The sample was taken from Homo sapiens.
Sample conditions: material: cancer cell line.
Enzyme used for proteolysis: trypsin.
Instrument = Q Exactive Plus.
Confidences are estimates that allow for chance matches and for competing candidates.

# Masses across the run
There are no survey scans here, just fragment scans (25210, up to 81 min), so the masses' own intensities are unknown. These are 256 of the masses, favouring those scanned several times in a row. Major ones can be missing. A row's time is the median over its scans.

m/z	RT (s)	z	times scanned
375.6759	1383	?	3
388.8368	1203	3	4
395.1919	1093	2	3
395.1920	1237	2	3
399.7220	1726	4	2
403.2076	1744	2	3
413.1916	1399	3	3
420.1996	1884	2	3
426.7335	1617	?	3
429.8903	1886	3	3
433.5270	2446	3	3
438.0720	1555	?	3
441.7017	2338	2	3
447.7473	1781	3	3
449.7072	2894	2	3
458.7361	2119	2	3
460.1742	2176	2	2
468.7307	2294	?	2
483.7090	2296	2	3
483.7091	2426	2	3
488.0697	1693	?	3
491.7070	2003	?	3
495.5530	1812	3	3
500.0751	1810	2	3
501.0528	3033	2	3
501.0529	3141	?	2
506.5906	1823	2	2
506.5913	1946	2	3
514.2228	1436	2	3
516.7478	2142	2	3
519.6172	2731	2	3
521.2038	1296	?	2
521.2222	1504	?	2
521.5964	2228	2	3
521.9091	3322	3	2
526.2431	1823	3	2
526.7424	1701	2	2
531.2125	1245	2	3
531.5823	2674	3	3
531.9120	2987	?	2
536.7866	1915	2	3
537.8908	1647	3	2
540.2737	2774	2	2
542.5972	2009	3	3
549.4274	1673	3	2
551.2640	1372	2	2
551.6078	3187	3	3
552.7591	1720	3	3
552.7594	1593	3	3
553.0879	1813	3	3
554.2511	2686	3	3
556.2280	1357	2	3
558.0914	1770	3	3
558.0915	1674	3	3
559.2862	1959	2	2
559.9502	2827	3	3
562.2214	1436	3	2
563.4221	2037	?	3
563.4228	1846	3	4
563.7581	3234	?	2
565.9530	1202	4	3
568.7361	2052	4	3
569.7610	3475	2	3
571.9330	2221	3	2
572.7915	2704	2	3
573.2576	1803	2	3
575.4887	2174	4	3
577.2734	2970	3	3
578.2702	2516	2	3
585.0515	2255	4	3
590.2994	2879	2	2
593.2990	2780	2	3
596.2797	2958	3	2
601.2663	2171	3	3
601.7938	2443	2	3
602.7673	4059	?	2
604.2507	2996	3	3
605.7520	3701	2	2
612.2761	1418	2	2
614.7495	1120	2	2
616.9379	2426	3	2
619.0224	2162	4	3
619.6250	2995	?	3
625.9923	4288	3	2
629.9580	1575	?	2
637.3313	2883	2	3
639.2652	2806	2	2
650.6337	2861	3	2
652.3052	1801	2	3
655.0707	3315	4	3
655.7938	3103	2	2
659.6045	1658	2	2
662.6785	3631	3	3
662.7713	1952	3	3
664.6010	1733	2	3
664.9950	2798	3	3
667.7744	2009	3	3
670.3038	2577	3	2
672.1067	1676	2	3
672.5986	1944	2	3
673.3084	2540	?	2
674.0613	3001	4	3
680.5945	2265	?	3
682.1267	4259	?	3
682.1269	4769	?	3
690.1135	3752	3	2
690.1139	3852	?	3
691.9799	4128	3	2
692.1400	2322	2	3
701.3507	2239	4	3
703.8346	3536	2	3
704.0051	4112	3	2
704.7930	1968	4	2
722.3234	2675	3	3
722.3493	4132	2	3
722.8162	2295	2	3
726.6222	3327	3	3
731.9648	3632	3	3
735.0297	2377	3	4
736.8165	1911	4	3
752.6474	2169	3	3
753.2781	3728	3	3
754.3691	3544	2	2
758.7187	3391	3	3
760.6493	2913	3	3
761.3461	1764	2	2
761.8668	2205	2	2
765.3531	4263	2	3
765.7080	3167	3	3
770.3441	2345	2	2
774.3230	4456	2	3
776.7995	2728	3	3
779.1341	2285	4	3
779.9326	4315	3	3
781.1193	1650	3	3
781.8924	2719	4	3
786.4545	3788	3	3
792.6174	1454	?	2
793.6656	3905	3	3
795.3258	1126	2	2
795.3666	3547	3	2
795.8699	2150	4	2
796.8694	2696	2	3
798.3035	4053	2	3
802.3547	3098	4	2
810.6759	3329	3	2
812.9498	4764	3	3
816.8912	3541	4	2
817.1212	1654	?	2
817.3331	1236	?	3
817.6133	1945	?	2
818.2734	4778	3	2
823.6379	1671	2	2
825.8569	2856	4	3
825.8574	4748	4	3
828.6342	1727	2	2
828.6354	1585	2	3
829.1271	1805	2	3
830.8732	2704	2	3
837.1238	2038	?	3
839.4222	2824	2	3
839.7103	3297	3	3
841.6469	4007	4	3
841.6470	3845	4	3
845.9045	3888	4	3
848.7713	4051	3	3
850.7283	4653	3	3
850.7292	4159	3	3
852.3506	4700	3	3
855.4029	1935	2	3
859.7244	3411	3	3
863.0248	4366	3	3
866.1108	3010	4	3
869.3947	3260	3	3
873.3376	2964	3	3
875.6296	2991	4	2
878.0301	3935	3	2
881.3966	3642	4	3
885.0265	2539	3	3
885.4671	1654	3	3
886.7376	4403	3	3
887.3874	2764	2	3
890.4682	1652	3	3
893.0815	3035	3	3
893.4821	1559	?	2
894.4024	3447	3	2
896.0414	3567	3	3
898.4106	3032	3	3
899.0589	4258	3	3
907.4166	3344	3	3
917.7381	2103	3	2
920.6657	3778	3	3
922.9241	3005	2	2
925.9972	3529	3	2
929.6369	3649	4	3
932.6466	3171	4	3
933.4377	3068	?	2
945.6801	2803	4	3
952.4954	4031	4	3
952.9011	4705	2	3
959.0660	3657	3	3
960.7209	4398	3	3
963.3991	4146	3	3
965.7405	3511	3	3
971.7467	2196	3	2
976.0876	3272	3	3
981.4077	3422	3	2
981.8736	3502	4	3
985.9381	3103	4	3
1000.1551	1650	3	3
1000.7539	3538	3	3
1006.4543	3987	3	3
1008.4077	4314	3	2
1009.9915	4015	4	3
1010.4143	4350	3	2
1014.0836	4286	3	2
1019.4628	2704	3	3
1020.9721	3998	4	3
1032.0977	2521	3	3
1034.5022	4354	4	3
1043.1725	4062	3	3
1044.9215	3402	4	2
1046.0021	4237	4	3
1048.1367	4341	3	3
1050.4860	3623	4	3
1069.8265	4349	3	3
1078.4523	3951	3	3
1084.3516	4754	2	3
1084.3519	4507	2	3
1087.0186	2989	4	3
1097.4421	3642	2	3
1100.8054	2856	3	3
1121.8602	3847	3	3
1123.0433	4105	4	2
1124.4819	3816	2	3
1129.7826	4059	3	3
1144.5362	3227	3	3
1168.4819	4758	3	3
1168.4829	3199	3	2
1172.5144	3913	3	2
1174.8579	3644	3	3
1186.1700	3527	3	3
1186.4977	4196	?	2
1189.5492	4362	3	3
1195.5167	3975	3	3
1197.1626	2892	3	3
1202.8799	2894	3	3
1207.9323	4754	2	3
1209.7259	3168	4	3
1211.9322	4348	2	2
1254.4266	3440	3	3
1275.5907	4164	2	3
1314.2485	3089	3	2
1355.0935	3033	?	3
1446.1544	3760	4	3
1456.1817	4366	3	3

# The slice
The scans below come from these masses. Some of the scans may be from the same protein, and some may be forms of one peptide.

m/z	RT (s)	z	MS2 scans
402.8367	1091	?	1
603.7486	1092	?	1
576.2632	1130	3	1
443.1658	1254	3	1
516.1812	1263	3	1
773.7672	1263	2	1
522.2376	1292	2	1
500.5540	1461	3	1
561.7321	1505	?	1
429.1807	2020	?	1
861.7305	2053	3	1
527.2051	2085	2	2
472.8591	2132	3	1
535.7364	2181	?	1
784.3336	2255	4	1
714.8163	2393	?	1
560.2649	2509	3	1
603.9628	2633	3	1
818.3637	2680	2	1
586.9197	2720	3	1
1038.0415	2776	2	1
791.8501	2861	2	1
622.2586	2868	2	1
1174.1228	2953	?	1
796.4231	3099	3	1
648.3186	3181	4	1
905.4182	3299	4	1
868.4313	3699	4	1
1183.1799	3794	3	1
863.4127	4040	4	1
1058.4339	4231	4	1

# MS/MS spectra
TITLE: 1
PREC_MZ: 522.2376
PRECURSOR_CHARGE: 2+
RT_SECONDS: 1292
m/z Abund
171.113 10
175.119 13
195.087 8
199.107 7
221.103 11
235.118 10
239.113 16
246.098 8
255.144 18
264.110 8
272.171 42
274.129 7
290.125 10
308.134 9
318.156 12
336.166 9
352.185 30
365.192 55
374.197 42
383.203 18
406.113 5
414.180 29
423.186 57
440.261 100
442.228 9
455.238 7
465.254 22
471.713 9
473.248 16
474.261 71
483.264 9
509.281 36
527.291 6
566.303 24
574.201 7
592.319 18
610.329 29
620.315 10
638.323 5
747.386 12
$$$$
Fragment matches:
a2 171.11
y1 175.12
b2 199.11
internal PH 235.12
y2-NH3 255.14
y2 272.17
b3-H2O 318.16
b3 336.17
y7-H3PO4++ 374.20
internal HT(+79.97)S 406.11
y7-H2O++ 414.18
y7++ 423.19
y4 440.26
y8++ 471.71
p-H3PO4++ 473.25
y5-H2O 509.28
y5 527.29
y6-H3PO4 610.33
y7-H3PO4 747.39
Proposed peptides: {"TPHT(+79.97)SPAPR": 0.55, "TPHTS(+79.97)PAPR": 0.40}
Positional isomers that this scan does not fully resolve.
Source protein: PAN2-PAN3 deadenylation complex subunit PAN3 (PAN3, Q58A45)

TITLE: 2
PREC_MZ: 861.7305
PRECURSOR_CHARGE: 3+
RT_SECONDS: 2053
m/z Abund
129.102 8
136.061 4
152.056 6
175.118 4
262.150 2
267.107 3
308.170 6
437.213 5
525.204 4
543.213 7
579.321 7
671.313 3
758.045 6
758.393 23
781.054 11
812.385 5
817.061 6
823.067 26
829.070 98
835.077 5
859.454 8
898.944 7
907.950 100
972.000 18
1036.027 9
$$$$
Fragment matches:
y1 175.12
b8-H3PO4 543.21
y11++ 579.32
b9-H3PO4 671.31
y24+++ 758.05
y15++ 758.39
p-H3PO4+++ 829.07
y8 859.45
y18-H2O++ 898.94
y18++ 907.95
y19++ 972.00
y21++ 1036.03
Proposed peptides: {"GS(+79.97)SGGSGAKPSDAASEAARPATSTLNR": 0.30, "GSS(+79.97)GGSGAKPSDAASEAARPATSTLNR": 0.30, "GSSGGS(+79.97)GAKPSDAASEAARPATSTLNR": 0.30}
Positional isomers that this scan does not fully resolve.
Source protein: Eukaryotic translation initiation factor 4 gamma 1 (EIF4G1, Q04637)

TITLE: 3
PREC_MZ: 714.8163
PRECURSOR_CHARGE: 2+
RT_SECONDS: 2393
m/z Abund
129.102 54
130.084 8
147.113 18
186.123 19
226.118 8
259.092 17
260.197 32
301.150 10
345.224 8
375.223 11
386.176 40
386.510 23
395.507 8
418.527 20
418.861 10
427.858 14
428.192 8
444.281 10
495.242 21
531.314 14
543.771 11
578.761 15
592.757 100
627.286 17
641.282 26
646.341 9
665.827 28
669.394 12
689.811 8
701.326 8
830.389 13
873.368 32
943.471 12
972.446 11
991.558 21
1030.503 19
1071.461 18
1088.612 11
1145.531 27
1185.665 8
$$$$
Fragment matches:
y1-H2O 129.10
y1-NH3 130.08
y1 147.11
b2 186.12
y2 260.20
b3 301.15
y3 375.22
y5 531.31
y6 646.34
p-H3PO4++ 665.83
y8-H3PO4 830.39
y9-H3PO4 943.47
y10-H3PO4 1030.50
b11-H3PO4 1071.46
y11-H3PO4 1145.53
Proposed peptides: {"GKDSLS(+79.97)DDGVDLK": 0.90, "GKDS(+79.97)LSDDGVDLK": 0.05}
Positional isomers that this scan does not fully resolve.
Source protein: Tyrosine-protein kinase Lyn (LYN, P07948)

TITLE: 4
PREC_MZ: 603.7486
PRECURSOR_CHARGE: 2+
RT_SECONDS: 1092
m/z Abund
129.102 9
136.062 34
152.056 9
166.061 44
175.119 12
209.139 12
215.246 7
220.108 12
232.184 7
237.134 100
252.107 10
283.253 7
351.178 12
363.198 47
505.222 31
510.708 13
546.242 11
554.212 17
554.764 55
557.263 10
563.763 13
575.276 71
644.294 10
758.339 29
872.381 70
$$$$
Fragment matches:
y1 175.12
a2 209.14
b2 237.13
internal HN 252.11
b3 351.18
y3 363.20
y9-H3PO4++ 505.22
y9++ 554.21
p-H3PO4++ 554.76
y5-H2O 557.26
y5 575.28
y6-H3PO4 644.29
y7-H3PO4 758.34
y8-H3PO4 872.38
Proposed peptides: {"VHNNS(+79.97)PDTSR": 0.99}
Source protein: BUD13 homolog (BUD13, Q9BRD0)

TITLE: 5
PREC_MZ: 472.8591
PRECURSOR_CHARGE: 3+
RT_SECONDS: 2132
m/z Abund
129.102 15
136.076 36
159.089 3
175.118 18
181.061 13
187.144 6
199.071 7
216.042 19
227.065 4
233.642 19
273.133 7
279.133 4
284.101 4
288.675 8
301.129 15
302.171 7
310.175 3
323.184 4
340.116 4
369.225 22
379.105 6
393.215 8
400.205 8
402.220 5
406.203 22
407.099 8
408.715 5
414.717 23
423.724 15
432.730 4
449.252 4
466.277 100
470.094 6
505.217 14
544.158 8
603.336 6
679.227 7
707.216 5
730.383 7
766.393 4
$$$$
Fragment matches:
immonium Y 136.08
y1 175.12
immonium Y(ph) 216.04
b2-H2O 227.07
y4++ 233.64
internal YH-CO 273.13
internal YH 301.13
y5++ 302.17
y3 369.23
internal YY(+79.97)-CO 379.11
internal YY(+79.97) 407.10
y4-NH3 449.25
y4 466.28
y7++ 505.22
internal Y(+79.97)YH 544.16
y5 603.34
y6 766.39
Proposed peptides: {"EDYY(+79.97)YHPPPR": 0.55, "EDY(+79.97)YYHPPPR": 0.30, "EDYYY(+79.97)HPPPR": 0.10}
Positional isomers that this scan does not fully resolve.
Source protein: Heterogeneous nuclear ribonucleoprotein R (HNRNPR, O43390)

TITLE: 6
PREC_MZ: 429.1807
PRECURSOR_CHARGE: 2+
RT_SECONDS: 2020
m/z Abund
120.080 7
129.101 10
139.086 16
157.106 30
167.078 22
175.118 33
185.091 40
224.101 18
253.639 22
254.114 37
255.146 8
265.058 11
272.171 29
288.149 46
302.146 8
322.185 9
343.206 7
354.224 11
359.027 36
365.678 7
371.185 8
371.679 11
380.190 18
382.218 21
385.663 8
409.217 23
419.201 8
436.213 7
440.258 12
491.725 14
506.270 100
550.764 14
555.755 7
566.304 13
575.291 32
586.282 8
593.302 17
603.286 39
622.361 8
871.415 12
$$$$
Fragment matches:
immonium F 120.08
y1-H2O 157.11
y1 175.12
b2 185.09
y4++ 253.64
b3-H3PO4 254.11
internal PS(+79.97) 265.06
y5-H3PO4++ 288.15
y2 322.19
p-H3PO4++ 380.19
y6++ 385.66
y3 409.22
y4 506.27
y5-H3PO4 575.29
Proposed peptides: {"SPS(+79.97)PSFR": 0.85, "S(+79.97)PSPSFR": 0.15}
Positional isomers that this scan does not fully resolve.
Source protein: Choline-phosphate cytidylyltransferase A (PCYT1A, P49585)

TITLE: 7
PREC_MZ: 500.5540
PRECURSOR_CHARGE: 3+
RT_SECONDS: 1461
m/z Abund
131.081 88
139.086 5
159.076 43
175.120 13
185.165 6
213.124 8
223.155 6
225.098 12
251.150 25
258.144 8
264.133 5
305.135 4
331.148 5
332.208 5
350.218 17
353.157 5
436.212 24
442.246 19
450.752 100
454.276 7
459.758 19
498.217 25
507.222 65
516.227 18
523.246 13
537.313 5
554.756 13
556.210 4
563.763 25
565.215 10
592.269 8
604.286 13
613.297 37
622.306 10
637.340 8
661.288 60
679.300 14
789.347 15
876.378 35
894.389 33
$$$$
Fragment matches:
a2 131.08
b2 159.08
y1 175.12
b3 258.14
internal VLH 350.22
internal HSQ 353.16
y4 436.21
y10-H3PO4++ 516.23
y5 523.25
y10-H2O++ 556.21
y10++ 565.22
y6-H3PO4 592.27
y12-H3PO4++ 622.31
y7-H3PO4 679.30
y9-H3PO4 894.39
Proposed peptides: {"SAVLHSQSS(+79.97)SSSSR": 0.75, "SAVLHSQS(+79.97)SSSSSR": 0.20}
Positional isomers that this scan does not fully resolve.
Source protein: Chromodomain-helicase-DNA-binding protein 1-like (CHD1L, Q86WJ1)

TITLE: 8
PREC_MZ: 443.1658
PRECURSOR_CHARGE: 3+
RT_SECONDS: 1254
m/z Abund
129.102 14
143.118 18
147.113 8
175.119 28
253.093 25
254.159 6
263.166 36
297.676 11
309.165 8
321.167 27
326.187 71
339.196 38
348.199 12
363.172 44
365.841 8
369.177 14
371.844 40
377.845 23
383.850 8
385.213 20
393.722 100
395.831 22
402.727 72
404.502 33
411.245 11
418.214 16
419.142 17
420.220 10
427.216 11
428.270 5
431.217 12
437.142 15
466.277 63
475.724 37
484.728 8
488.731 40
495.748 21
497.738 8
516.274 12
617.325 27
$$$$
Fragment matches:
y1 175.12
b2 253.09
y4++ 263.17
y5-H3PO4++ 297.68
y6-H3PO4++ 348.20
y3-NH3 411.25
y3 428.27
b4-H3PO4 437.14
Proposed peptides: {"HDS(+79.97)DTS(+79.97)PPRR": 0.85}
Source protein: BUD13 homolog (BUD13, Q9BRD0)

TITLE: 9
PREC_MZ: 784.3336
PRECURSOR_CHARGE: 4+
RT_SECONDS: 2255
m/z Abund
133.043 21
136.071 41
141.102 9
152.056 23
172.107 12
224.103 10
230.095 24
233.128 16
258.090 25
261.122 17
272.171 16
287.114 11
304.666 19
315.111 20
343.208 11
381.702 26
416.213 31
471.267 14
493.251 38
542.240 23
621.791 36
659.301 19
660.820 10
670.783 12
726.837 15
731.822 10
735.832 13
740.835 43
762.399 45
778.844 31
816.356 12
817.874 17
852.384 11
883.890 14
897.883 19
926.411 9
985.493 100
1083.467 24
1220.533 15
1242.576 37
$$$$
Fragment matches:
immonium C(cam) 133.04
y3++ 172.11
internal C(+57.02)P-CO 230.10
a2 233.13
internal C(+57.02)P 258.09
b2 261.12
y2 272.17
y5++ 304.67
internal C(+57.02)PG 315.11
y3 343.21
y7++ 381.70
y8-H3PO4++ 416.21
y4 471.27
y10-H3PO4++ 493.25
y10++ 542.24
y12-H3PO4++ 621.79
b12++ 660.82
y12++ 670.78
b13-H2O++ 731.82
b13++ 740.84
y7 762.40
y15-H3PO4++ 778.84
b15++ 817.87
b16++ 897.88
y10-H3PO4 985.49
y10 1083.47
y12-H3PO4 1242.58
Proposed peptides: {"YPASQASRPQSFC(+57.02)PGC(+57.02)PC(+57.02)PGS(+79.97)PGHQAPR": 0.90}
Source protein: Transmembrane channel-like protein 8 (TMC8, Q8IU68)

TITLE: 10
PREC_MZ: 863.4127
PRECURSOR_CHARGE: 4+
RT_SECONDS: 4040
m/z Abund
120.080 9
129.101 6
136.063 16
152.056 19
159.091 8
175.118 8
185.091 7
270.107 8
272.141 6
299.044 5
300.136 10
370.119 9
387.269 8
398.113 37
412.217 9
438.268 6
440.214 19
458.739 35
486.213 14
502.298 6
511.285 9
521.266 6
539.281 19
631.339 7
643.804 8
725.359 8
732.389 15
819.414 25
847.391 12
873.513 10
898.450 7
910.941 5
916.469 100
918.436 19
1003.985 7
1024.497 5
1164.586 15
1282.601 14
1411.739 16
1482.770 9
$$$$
Fragment matches:
immonium W 159.09
y1 175.12
internal PS 185.09
internal PGD 270.11
b2 299.04
b3-H3PO4 300.14
a3 370.12
y3 387.27
b3 398.11
internal PGDGL 440.21
y8++ 458.74
b4-H3PO4 486.21
y4 502.30
internal PGDGLV 539.28
y5 631.34
y6 732.39
y7 819.41
y8-H2O 898.45
y8 916.47
b10-H3PO4 1024.50
y13 1411.74
y14 1482.77
Proposed peptides: {"S(+79.97)MVWPGDGLVPDTAEPHVAPSPTLPSTEDVIR": 0.90}
Source protein: ARF GTPase-activating protein GIT2 (GIT2, Q14161)

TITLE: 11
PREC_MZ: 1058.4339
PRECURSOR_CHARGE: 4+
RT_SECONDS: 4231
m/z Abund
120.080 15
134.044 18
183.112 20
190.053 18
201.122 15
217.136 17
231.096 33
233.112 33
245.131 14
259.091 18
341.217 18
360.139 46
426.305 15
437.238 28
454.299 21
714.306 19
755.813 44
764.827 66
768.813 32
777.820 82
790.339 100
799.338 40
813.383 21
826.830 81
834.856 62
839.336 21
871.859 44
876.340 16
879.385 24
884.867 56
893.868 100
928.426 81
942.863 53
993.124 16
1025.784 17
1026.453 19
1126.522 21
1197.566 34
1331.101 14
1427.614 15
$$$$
Fragment matches:
y1 134.04
y2 233.11
b4 341.22
internal TEE 360.14
a5 426.31
internal PPLE 437.24
b5 454.30
b8 813.38
y16-H3PO4++ 893.87
b9 928.43
y16++ 942.86
b11 1126.52
b12 1197.57
b14 1427.61
Proposed peptides: {"LGLGIDEDDPTADDTSAAVTEEMPPLEGDDDTS(+79.97)RMEEVD": 0.65, "LGLGIDEDDPTADDTSAAVTEEMPPLEGDDDT(+79.97)SRMEEVD": 0.25}
Positional isomers that this scan does not fully resolve.
Source protein: Heat shock protein HSP 90-alpha (HSP90AA1, P07900)

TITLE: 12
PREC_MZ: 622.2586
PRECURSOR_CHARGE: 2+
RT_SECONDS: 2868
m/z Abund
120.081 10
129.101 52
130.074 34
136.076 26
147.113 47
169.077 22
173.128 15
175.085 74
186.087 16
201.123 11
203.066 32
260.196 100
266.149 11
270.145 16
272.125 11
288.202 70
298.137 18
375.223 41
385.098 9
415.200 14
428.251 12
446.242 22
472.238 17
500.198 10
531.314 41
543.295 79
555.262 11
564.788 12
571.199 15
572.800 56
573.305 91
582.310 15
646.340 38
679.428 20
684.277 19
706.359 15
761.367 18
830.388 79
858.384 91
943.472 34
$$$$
Against scan 3, this peptide measures about 185.12 Da lighter. Shared peaks include scan 3's y1, y2, y3, y5 and y6.
Fragment matches:
y1-H2O 129.10
y1 147.11
b2 203.07
y2 260.20
internal DGV 272.13
b3-H2O 298.14
y3 375.22
y9-H3PO4++ 472.24
b5-H3PO4 500.20
y5 531.31
y6 646.34
y7 761.37
y8-H3PO4 830.39
y9-H3PO4 943.47
Proposed peptides: {"DSLS(+79.97)DDGVDLK": 0.99}
Source protein: Tyrosine-protein kinase Lyn (LYN, P07948)

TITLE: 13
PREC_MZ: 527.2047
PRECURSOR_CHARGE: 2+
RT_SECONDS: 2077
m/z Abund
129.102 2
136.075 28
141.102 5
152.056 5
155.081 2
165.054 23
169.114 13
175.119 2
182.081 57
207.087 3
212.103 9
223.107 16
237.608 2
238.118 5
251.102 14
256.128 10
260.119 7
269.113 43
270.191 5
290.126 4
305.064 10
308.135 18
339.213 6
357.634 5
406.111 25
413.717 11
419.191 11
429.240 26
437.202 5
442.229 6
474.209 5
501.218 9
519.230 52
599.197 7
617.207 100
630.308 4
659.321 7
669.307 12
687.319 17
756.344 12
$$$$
Fragment matches:
immonium Y 136.08
y1 182.08
b2-H3PO4 207.09
internal PN 212.10
internal PAS-H2O 238.12
y2-H2O 251.10
internal PAS 256.13
b5-H3PO4++ 260.12
y2 269.11
b2 305.06
b3-H3PO4 308.14
b6++ 357.63
b3 406.11
y4-H2O 419.19
y4 437.20
b5-H3PO4 519.23
b5-H2O 599.20
b5 617.21
b7-H3PO4 687.32
Proposed peptides: {"S(+79.97)HTPNPASY": 0.85, "SHT(+79.97)PNPASY": 0.10}
Positional isomers that this scan does not fully resolve.
Source protein: PAN2-PAN3 deadenylation complex subunit PAN3 (PAN3, Q58A45)

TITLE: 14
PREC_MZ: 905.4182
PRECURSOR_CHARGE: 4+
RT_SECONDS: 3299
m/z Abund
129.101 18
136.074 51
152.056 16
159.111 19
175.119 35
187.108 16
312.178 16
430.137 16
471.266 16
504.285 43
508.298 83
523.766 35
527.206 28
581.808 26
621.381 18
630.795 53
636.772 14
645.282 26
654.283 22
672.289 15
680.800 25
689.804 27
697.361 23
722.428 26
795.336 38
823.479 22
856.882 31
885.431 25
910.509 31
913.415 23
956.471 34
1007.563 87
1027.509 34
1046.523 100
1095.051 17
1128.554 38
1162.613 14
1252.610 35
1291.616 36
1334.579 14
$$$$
Fragment matches:
immonium Y 136.07
internal SV-CO 159.11
y1 175.12
internal SV 187.11
y2 312.18
y9++ 504.29
y4 508.30
y5 621.38
y6 722.43
y7 823.48
y8 910.51
y9 1007.56
y19++ 1046.52
y20++ 1095.05
y23++ 1252.61
Proposed peptides: {"AGDNS(+79.97)QSVYIPMSPGAHHFDSLGYPSTTLPVHR": 0.40, "AGDNSQS(+79.97)VYIPMSPGAHHFDSLGYPSTTLPVHR": 0.35, "AGDNSQSVY(+79.97)IPMSPGAHHFDSLGYPSTTLPVHR": 0.05}
Positional isomers that this scan does not fully resolve.
Source protein: GRB2-associated-binding protein 2 (GAB2, Q9UQC2)

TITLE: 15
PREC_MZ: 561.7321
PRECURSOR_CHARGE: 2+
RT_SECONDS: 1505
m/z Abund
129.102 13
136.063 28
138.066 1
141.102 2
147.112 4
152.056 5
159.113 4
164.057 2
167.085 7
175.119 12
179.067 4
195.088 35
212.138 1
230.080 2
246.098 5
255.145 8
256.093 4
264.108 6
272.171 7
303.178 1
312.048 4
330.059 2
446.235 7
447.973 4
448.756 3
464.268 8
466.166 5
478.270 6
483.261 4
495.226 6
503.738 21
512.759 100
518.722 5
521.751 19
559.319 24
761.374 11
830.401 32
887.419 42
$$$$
Fragment matches:
y1 175.12
b2 195.09
y2-NH3 255.15
b3-H3PO4 264.11
y2 272.17
y4 446.24
b5-H3PO4 466.17
y5 559.32
y7 761.37
y8-H3PO4 830.40
y9-H3PO4 887.42
Proposed peptides: {"HGS(+79.97)SDISSPR": 0.95, "HGSS(+79.97)DISSPR": 0.05}
Positional isomers that this scan does not fully resolve.
Source protein: BUD13 homolog (BUD13, Q9BRD0)

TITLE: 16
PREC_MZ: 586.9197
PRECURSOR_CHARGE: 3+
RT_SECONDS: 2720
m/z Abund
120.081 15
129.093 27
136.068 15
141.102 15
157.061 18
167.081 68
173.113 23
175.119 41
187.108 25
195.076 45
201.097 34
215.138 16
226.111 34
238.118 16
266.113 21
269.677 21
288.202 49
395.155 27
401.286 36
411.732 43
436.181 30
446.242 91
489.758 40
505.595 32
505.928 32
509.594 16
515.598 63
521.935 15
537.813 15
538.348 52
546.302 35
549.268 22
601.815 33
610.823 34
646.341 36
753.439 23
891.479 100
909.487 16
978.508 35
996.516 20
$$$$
Fragment matches:
b2-H3PO4 157.06
y1 175.12
y4++ 269.68
y2 288.20
y3 401.29
y7-H3PO4++ 411.73
y4 538.35
y6 753.44
y8-H3PO4 909.49
y9-H3PO4 996.52
Proposed peptides: {"SS(+79.97)PAELSSS(+79.97)SQHLLR": 0.65, "S(+79.97)SPAELSSS(+79.97)SQHLLR": 0.20}
Positional isomers that this scan does not fully resolve.
Source protein: GRB2-associated-binding protein 2 (GAB2, Q9UQC2)

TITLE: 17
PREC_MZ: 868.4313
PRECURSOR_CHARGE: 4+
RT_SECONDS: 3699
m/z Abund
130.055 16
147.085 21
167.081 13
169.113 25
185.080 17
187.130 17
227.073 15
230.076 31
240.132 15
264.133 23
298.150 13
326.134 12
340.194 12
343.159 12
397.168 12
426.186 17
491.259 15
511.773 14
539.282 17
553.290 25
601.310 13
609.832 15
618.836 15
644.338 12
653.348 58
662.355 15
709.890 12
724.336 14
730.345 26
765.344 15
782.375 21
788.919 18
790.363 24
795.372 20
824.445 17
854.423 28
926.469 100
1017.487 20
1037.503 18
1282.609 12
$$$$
Fragment matches:
b2-H3PO4 167.08
b3-H3PO4 264.13
y3 340.19
b5-H3PO4 491.26
b10-H3PO4++ 511.77
y5 601.31
b12-H3PO4++ 618.84
b13-H3PO4++ 662.36
internal PVEFNH 724.34
y6 730.35
y15++ 854.42
y8 926.47
y9-NH3 1037.50
y11 1282.61
Proposed peptides: {"S(+79.97)PPVQPHTPVTISLGTAPSLQNNQPVEFNHAI": 0.90}
Source protein: Paired amphipathic helix protein Sin3a (SIN3A, Q96ST3)

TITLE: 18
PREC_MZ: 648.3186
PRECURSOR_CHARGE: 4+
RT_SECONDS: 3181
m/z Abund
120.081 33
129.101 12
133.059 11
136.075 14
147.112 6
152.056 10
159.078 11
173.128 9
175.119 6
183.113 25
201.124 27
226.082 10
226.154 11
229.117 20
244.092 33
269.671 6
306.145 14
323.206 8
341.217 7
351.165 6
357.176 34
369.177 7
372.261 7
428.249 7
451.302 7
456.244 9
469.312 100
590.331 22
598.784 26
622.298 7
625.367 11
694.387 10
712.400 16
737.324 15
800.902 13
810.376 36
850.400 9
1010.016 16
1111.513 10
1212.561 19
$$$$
Fragment matches:
immonium F 120.08
y1-H2O 129.10
y1 147.11
a2 201.12
internal PK 226.15
b2 229.12
internal DQ 244.09
y5-H3PO4++ 269.67
internal TGF 306.15
internal PPK 323.21
b3 357.18
y3 372.26
a4 428.25
y4-H2O 451.30
b4 456.24
y4 469.31
y6-H3PO4 625.37
y7-H3PO4 712.40
y7 810.38
Proposed peptides: {"LDQVTGFLGEHGQLDGLSSS(+79.97)PPKK": 0.85}
Source protein: UBX domain-containing protein 7 (UBXN7, O94888)

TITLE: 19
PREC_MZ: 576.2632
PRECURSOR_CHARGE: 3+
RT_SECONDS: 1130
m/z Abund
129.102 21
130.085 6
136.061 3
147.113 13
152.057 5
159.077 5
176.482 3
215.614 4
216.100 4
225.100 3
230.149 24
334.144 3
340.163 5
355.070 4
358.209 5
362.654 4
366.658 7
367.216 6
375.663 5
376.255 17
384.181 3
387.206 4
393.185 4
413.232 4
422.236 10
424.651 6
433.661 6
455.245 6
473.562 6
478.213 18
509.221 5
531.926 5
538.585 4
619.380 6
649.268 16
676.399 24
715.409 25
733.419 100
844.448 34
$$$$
Fragment matches:
y1-H2O 129.10
y1-NH3 130.09
y1 147.11
b2 159.08
internal SQ 216.10
internal HS 225.10
internal TK 230.15
b7-H3PO4++ 334.14
y8-H2O++ 358.21
y8++ 367.22
y3 376.26
y9-H2O++ 422.24
b8-H2O++ 424.65
b8++ 433.66
y6 619.38
y7 676.40
y8-H2O 715.41
y8 733.42
y9-NH3 844.45
Proposed peptides: {"ASS(+79.97)HSSQTQGGGSVTKK": 0.30, "ASSHSS(+79.97)QTQGGGSVTKK": 0.30, "ASSHS(+79.97)SQTQGGGSVTKK": 0.25, "AS(+79.97)SHSSQTQGGGSVTKK": 0.05}
Positional isomers that this scan does not fully resolve.
Source protein: Prelamin-A/C (LMNA, P02545)

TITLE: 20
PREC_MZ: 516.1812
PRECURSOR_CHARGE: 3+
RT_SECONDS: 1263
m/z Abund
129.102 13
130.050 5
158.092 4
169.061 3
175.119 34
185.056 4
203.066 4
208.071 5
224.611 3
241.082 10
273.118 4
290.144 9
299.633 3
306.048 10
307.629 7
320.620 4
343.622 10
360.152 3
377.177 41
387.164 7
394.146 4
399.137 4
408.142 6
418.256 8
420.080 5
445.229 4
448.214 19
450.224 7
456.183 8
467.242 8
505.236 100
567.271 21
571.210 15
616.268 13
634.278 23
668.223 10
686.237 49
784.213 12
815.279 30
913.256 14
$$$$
Fragment matches:
y1-NH3 158.09
y1 175.12
a2 203.07
y4++ 224.61
y2-NH3 273.12
y2 290.14
b6-H3PO4++ 343.62
y3-NH3 360.15
y3 377.18
b3 387.16
b7-H3PO4++ 408.14
y4 448.21
y5 505.24
b5-H3PO4 571.21
y6-H2O 616.27
y6 634.28
b6-H3PO4 686.24
b6 784.21
b7-H3PO4 815.28
b7 913.26
Proposed peptides: {"DDRDS(+79.97)DEEGASDR": 0.98}
Source protein: ATP-dependent RNA helicase DDX54 (DDX54, Q8TDD1)

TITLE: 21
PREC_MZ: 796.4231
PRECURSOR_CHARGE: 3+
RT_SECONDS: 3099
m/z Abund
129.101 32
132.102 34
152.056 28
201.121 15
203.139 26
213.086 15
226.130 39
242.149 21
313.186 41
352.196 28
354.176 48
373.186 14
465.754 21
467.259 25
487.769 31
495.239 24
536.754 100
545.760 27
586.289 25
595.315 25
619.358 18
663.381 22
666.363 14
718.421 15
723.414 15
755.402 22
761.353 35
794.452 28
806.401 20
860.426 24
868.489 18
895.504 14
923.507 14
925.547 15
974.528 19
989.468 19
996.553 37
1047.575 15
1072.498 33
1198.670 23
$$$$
Fragment matches:
y1 132.10
internal TV 201.12
y2 203.14
internal QI 242.15
y3-H2O 313.19
internal PQQ 354.18
internal PQQI 467.26
b9++ 495.24
b10-H2O++ 536.75
b10++ 545.76
b11-H2O++ 586.29
internal PQQIQ 595.32
b7-H3PO4 663.38
b7 761.35
b8 860.43
b18-H3PO4++ 923.51
y8 925.55
b9 989.47
b10-H2O 1072.50
y11 1198.67
Proposed peptides: {"TS(+79.97)PKPAVVETVTTAKPQQIQAL": 0.85}
Source protein: Methionine--tRNA ligase, cytoplasmic (MARS1, P56192)

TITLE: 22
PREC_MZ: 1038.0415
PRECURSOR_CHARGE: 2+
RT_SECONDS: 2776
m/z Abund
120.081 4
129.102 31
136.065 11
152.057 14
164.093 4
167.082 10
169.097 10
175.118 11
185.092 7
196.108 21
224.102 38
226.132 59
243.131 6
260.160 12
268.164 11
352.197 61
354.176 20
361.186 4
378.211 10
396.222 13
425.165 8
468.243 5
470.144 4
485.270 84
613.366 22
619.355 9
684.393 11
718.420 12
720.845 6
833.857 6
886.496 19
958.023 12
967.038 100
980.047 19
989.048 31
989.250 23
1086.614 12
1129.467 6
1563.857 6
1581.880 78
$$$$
Fragment matches:
y2-NH3 243.13
y2 260.16
internal PAV 268.16
internal PQQ 354.18
b4-H3PO4 396.22
y4-NH3 468.24
y4 485.27
y5 613.37
y8 886.50
p-H3PO4++ 989.05
y10 1086.61
y15-H2O 1563.86
y15 1581.88
Proposed peptides: {"TS(+79.97)PKPAVVETVTTAKPQQI": 0.60, "T(+79.97)SPKPAVVETVTTAKPQQI": 0.30}
Positional isomers that this scan does not fully resolve.
Source protein: Methionine--tRNA ligase, cytoplasmic (MARS1, P56192)

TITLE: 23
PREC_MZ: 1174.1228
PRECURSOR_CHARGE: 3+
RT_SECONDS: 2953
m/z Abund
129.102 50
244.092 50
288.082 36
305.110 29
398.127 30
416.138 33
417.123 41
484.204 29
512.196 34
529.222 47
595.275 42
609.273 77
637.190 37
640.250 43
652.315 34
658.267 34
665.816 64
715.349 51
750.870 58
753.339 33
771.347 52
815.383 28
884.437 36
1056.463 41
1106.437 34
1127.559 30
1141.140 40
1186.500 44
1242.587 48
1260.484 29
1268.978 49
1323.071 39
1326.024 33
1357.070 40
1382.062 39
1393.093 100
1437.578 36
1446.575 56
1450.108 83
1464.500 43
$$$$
Fragment matches: none made
Proposed peptides: unknown

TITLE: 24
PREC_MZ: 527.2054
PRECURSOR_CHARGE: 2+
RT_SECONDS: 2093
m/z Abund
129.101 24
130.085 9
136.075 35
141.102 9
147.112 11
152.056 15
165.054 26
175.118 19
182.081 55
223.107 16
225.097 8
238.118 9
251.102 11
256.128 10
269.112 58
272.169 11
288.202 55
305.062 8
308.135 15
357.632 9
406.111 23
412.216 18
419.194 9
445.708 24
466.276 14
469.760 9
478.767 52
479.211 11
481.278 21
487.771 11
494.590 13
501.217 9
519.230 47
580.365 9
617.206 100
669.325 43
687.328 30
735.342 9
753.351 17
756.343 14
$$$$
Same precursor as scan 13 and at about the same time. A modification may sit on another residue here, which would move the fragments between the two sites. Recurring here: scan 13's b3, b5, b6++, y1 and y2.
Fragment matches:
immonium Y 136.08
y1 182.08
b2 225.10
internal PAS-H2O 238.12
y2-H2O 251.10
internal PAS 256.13
y2 269.11
b3-H3PO4 308.14
b6++ 357.63
b3 406.11
y4-H2O 419.19
b5-H3PO4 519.23
b5 617.21
Proposed peptides: {"SHT(+79.97)PNPASY": 0.80, "S(+79.97)HTPNPASY": 0.15}
Positional isomers that this scan does not fully resolve.
Source protein: PAN2-PAN3 deadenylation complex subunit PAN3 (PAN3, Q58A45)

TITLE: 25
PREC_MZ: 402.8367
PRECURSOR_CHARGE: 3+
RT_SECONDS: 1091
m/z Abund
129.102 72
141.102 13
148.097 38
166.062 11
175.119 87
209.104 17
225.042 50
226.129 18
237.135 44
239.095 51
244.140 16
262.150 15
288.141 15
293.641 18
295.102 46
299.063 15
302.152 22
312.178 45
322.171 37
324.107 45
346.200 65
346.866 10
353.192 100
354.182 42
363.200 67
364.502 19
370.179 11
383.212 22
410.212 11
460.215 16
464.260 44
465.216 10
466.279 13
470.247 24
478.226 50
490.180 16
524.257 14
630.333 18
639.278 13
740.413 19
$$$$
Same neutral mass as scan 4, in a different charge state and at about the same time. Recurring here: scan 4's b2, y1 and y3.
Fragment matches:
y1 175.12
b2 237.14
y2-H2O 244.14
y2 262.15
y5++ 288.14
y3 363.20
p-H3PO4+++ 370.18
y4-H2O 460.22
b4 465.22
y4 478.23
Proposed peptides: {"VHNNS(+79.97)PDTSR": 0.90}
Source protein: BUD13 homolog (BUD13, Q9BRD0)

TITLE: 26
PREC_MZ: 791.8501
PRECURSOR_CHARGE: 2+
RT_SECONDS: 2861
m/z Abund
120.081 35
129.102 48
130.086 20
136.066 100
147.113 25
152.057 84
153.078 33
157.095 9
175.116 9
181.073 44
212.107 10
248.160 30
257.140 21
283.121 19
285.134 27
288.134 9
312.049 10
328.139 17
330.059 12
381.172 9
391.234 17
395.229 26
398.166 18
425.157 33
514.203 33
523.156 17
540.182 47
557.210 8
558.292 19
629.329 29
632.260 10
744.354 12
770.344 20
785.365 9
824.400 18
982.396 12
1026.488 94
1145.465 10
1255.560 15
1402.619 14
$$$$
Fragment matches:
immonium F 120.08
y1-H2O 129.10
y1-NH3 130.09
y1 147.11
a1 153.08
b1 181.07
y2 248.16
b2 328.14
y3 395.23
internal DPNA 398.17
b3-NH3 425.16
b4-NH3 540.18
b4 557.21
y4 558.29
y5 629.33
y6 744.35
y9 1026.49
y11 1255.56
y12 1402.62
Proposed peptides: {"(+43.01)-HFNDPNADAYFTK": 0.90}
Source protein: PAN2-PAN3 deadenylation complex subunit PAN3 (PAN3, Q58A45)

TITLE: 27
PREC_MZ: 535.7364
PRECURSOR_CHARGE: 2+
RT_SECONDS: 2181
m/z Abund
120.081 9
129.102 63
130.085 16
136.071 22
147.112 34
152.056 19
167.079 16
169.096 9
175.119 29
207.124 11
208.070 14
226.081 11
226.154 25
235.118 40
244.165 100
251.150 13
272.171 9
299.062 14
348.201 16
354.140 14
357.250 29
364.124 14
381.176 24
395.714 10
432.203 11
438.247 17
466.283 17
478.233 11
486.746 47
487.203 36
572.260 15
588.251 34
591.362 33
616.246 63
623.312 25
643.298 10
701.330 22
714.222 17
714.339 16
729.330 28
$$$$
Fragment matches:
y1-H2O 129.10
y1-NH3 130.09
y1 147.11
internal PH-CO 207.12
b2-H2O 208.07
b2 226.08
y2-H2O 226.15
internal PH 235.12
y2 244.17
internal HL 251.15
internal PHL 348.20
y3 357.25
p-H3PO4++ 486.75
y5 591.36
b6-H3PO4 616.25
b6 714.22
b7-H3PO4 729.33
Proposed peptides: {"(-17.03)-QNSS(+79.97)PHLPK": 0.90, "(-17.03)-QNS(+79.97)SPHLPK": 0.10}
Positional isomers that this scan does not fully resolve.
Source protein: Son of sevenless homolog 2 (SOS2, Q07890)

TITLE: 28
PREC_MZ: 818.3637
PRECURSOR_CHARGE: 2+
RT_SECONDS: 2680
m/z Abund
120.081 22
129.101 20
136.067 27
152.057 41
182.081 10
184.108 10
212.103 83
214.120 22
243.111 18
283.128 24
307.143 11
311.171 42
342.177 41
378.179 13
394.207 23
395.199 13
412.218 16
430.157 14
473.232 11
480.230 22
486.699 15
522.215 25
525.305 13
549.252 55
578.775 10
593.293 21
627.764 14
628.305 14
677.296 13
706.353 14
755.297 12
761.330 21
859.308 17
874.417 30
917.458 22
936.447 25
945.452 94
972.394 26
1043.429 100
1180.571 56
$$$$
Fragment matches:
y1 182.08
internal PN-CO 184.11
internal PN 212.10
y2 283.13
internal PNV 311.17
internal PNVT 412.22
b7++ 430.16
b9-H3PO4++ 473.23
b4 480.23
b8++ 486.70
b9++ 522.22
b5-H3PO4 549.25
b11-H3PO4++ 578.78
y5 593.29
b11++ 627.76
b12-H3PO4++ 628.31
b12++ 677.30
b7-H3PO4 761.33
b7 859.31
b8-H3PO4 874.42
b9-H3PO4 945.45
b8 972.39
b9 1043.43
Proposed peptides: {"ARHDS(+79.97)PDLAPNVTY": 0.99}
Source protein: BUD13 homolog (BUD13, Q9BRD0)

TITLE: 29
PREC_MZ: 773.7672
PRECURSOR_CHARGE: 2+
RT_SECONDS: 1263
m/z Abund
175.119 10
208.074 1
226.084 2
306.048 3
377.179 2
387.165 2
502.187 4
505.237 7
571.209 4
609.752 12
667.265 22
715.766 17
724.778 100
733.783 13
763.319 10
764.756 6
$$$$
The same neutral mass as scan 20, in a different charge state and at about the same time. Recurring here: that scan's b3, y1, y3 and y5.
Fragment matches:
y1 175.12
y3 377.18
b3 387.17
b4 502.19
y5 505.24
b5-H3PO4 571.21
y11-H3PO4++ 609.75
y12-H3PO4++ 667.27
p-H3PO4++ 724.78
y7 763.32
p-H2O++ 764.76
Proposed peptides: {"DDRDS(+79.97)DEEGASDR": 0.99}
Source protein: ATP-dependent RNA helicase DDX54 (DDX54, Q8TDD1)

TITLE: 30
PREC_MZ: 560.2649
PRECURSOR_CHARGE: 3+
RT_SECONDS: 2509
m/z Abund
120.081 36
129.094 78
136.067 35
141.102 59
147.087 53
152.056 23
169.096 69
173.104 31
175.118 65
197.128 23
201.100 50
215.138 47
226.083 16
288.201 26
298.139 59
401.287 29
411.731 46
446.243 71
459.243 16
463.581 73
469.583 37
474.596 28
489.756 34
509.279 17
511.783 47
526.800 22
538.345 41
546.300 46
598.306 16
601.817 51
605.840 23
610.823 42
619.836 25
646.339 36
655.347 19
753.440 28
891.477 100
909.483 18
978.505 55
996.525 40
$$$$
Fragment matches:
y1 175.12
y2 288.20
internal PAE 298.14
y3 401.29
y7-H3PO4++ 411.73
y4 538.35
y11-H3PO4++ 619.84
y12-H3PO4++ 655.35
y6 753.44
y8-H3PO4 909.48
y9-H3PO4 996.53
Proposed peptides: {"SSPAELSSS(+79.97)SQHLLR": 0.80, "SSPAELSS(+79.97)SSQHLLR": 0.10, "SSPAELSSSS(+79.97)QHLLR": 0.05}
Positional isomers that this scan does not fully resolve.
Source protein: GRB2-associated-binding protein 2 (GAB2, Q9UQC2)

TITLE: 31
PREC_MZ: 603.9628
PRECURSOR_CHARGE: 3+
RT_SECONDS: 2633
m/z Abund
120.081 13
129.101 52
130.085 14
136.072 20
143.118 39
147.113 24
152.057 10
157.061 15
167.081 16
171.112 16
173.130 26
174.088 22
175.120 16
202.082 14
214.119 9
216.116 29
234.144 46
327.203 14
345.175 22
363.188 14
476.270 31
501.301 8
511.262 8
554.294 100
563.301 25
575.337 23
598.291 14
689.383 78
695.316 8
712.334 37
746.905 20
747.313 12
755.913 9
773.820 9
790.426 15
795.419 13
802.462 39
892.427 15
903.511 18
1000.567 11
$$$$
Fragment matches:
y1-H2O 129.10
y1-NH3 130.09
y1 147.11
a2 174.09
b2 202.08
internal NV 214.12
y2 234.14
internal INV 327.20
y3-H2O 345.18
y3 363.19
y4 476.27
y5 575.34
p-NH3+++ 598.29
y6 689.38
b7-H3PO4 712.33
y14-H3PO4++ 755.91
y7 802.46
y8 903.51
y9 1000.57
Proposed peptides: {"NSSRPST(+79.97)PTINVLESK": 0.45, "NSSRPS(+79.97)TPTINVLESK": 0.40, "NSS(+79.97)RPSTPTINVLESK": 0.15}
Positional isomers that this scan does not fully resolve.
Source protein: Histone-lysine N-methyltransferase EZH2 (EZH2, Q15910)

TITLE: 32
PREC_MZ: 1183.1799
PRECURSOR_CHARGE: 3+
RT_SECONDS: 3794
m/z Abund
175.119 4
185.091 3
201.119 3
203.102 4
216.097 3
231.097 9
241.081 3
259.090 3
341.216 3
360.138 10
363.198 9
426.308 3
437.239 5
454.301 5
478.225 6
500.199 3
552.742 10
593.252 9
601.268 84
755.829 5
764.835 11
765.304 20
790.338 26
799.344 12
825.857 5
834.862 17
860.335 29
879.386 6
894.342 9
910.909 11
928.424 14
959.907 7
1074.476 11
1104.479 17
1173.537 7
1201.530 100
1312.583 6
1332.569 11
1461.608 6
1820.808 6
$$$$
Fragment matches:
y1 175.12
internal TE-CO 203.10
internal TE 231.10
internal EE-H2O 241.08
internal EE 259.09
b4 341.22
internal TEE 360.14
y3 363.20
a5 426.31
internal PPLE 437.24
b5 454.30
y4 478.23
internal PTADD 500.20
y10++ 552.74
y5 593.25
y11++ 601.27
y7 765.30
y8 894.34
b9 928.42
y10 1104.48
y11 1201.53
b13 1312.58
y12 1332.57
y13 1461.61
Proposed peptides: {"LGLGIDEDDPTADDTSAAVTEEMPPLEGDDDTSR": 0.90}
Source protein: Heat shock protein HSP 90-alpha (HSP90AA1, P07900)

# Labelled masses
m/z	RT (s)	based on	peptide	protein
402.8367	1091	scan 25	VHNNS(+79.97)PDTSR	BUD13
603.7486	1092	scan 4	VHNNS(+79.97)PDTSR	BUD13
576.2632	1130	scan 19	ASS(+79.97)HSSQTQGGGSVTKK (site uncertain)	LMNA
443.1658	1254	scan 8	HDS(+79.97)DTS(+79.97)PPRR	BUD13
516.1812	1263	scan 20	DDRDS(+79.97)DEEGASDR	DDX54
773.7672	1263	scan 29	DDRDS(+79.97)DEEGASDR	DDX54
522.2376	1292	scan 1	TPHT(+79.97)SPAPR (site uncertain)	PAN3
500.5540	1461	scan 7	SAVLHSQSS(+79.97)SSSSR (site uncertain)	CHD1L
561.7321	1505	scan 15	HGS(+79.97)SDISSPR (site uncertain)	BUD13
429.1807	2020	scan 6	SPS(+79.97)PSFR (site uncertain)	PCYT1A
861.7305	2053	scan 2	GS(+79.97)SGGSGAKPSDAASEAARPATSTLNR (site uncertain)	EIF4G1
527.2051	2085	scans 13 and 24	S(+79.97)HTPNPASY (site uncertain)	PAN3
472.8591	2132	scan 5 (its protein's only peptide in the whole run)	EDYY(+79.97)YHPPPR (site uncertain)	HNRNPR (rests on one peptide)
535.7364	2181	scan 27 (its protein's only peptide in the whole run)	(-17.03)-QNSS(+79.97)PHLPK (site uncertain)	SOS2 (rests on one peptide)
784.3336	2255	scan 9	YPASQASRPQSFC(+57.02)PGC(+57.02)PC(+57.02)PGS(+79.97)PGHQAPR	TMC8
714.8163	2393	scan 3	GKDSLS(+79.97)DDGVDLK (site uncertain)	LYN
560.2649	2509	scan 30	SSPAELSSS(+79.97)SQHLLR (site uncertain)	GAB2
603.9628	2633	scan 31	NSSRPST(+79.97)PTINVLESK (site uncertain)	EZH2
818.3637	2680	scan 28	ARHDS(+79.97)PDLAPNVTY	BUD13
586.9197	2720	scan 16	SS(+79.97)PAELSSS(+79.97)SQHLLR (site uncertain)	GAB2
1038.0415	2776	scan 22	TS(+79.97)PKPAVVETVTTAKPQQI (site uncertain)	MARS1
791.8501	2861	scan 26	(+43.01)-HFNDPNADAYFTK	PAN3
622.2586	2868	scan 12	DSLS(+79.97)DDGVDLK	LYN
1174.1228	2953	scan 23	no label	-
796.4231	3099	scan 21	TS(+79.97)PKPAVVETVTTAKPQQIQAL	MARS1
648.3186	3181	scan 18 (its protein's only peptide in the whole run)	LDQVTGFLGEHGQLDGLSSS(+79.97)PPKK	UBXN7 (rests on one peptide)
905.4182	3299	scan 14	AGDNS(+79.97)QSVYIPMSPGAHHFDSLGYPSTTLPVHR (site uncertain)	GAB2
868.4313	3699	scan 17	S(+79.97)PPVQPHTPVTISLGTAPSLQNNQPVEFNHAI	SIN3A
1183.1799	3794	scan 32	LGLGIDEDDPTADDTSAAVTEEMPPLEGDDDTSR	HSP90AA1
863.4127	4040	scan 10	S(+79.97)MVWPGDGLVPDTAEPHVAPSPTLPSTEDVIR	GIT2
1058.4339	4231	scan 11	LGLGIDEDDPTADDTSAAVTEEMPPLEGDDDTS(+79.97)RMEEVD (site uncertain)	HSP90AA1

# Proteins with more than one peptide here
- Scans 1, 13, 24 and 26: 3 peptides of PAN2-PAN3 deadenylation complex subunit PAN3 (PAN3, Q58A45). These scans cover residues 350-358, 361-369 and 582-594 of its 887 residues.
- Scans 3 and 12: 2 peptides of Tyrosine-protein kinase Lyn (LYN, P07948). These scans cover residues 8-20 of its 512 residues.
- Scans 4, 8, 15, 25 and 28: 4 peptides of BUD13 homolog (BUD13, Q9BRD0). These scans cover residues 170-179, 233-242, 244-253 and 267-280 of its 619 residues.
- Scans 11 and 32: 2 peptides of Heat shock protein HSP 90-alpha (HSP90AA1, P07900). These scans cover residues 694-732 of its 732 residues.
- Scans 14, 16 and 30: 2 peptides of GRB2-associated-binding protein 2 (GAB2, Q9UQC2). These scans cover residues 140-154 and 468-500 of its 676 residues.
- Scans 21 and 22: 2 peptides of Methionine--tRNA ligase, cytoplasmic (MARS1, P56192). These scans cover residues 824-845 of its 900 residues.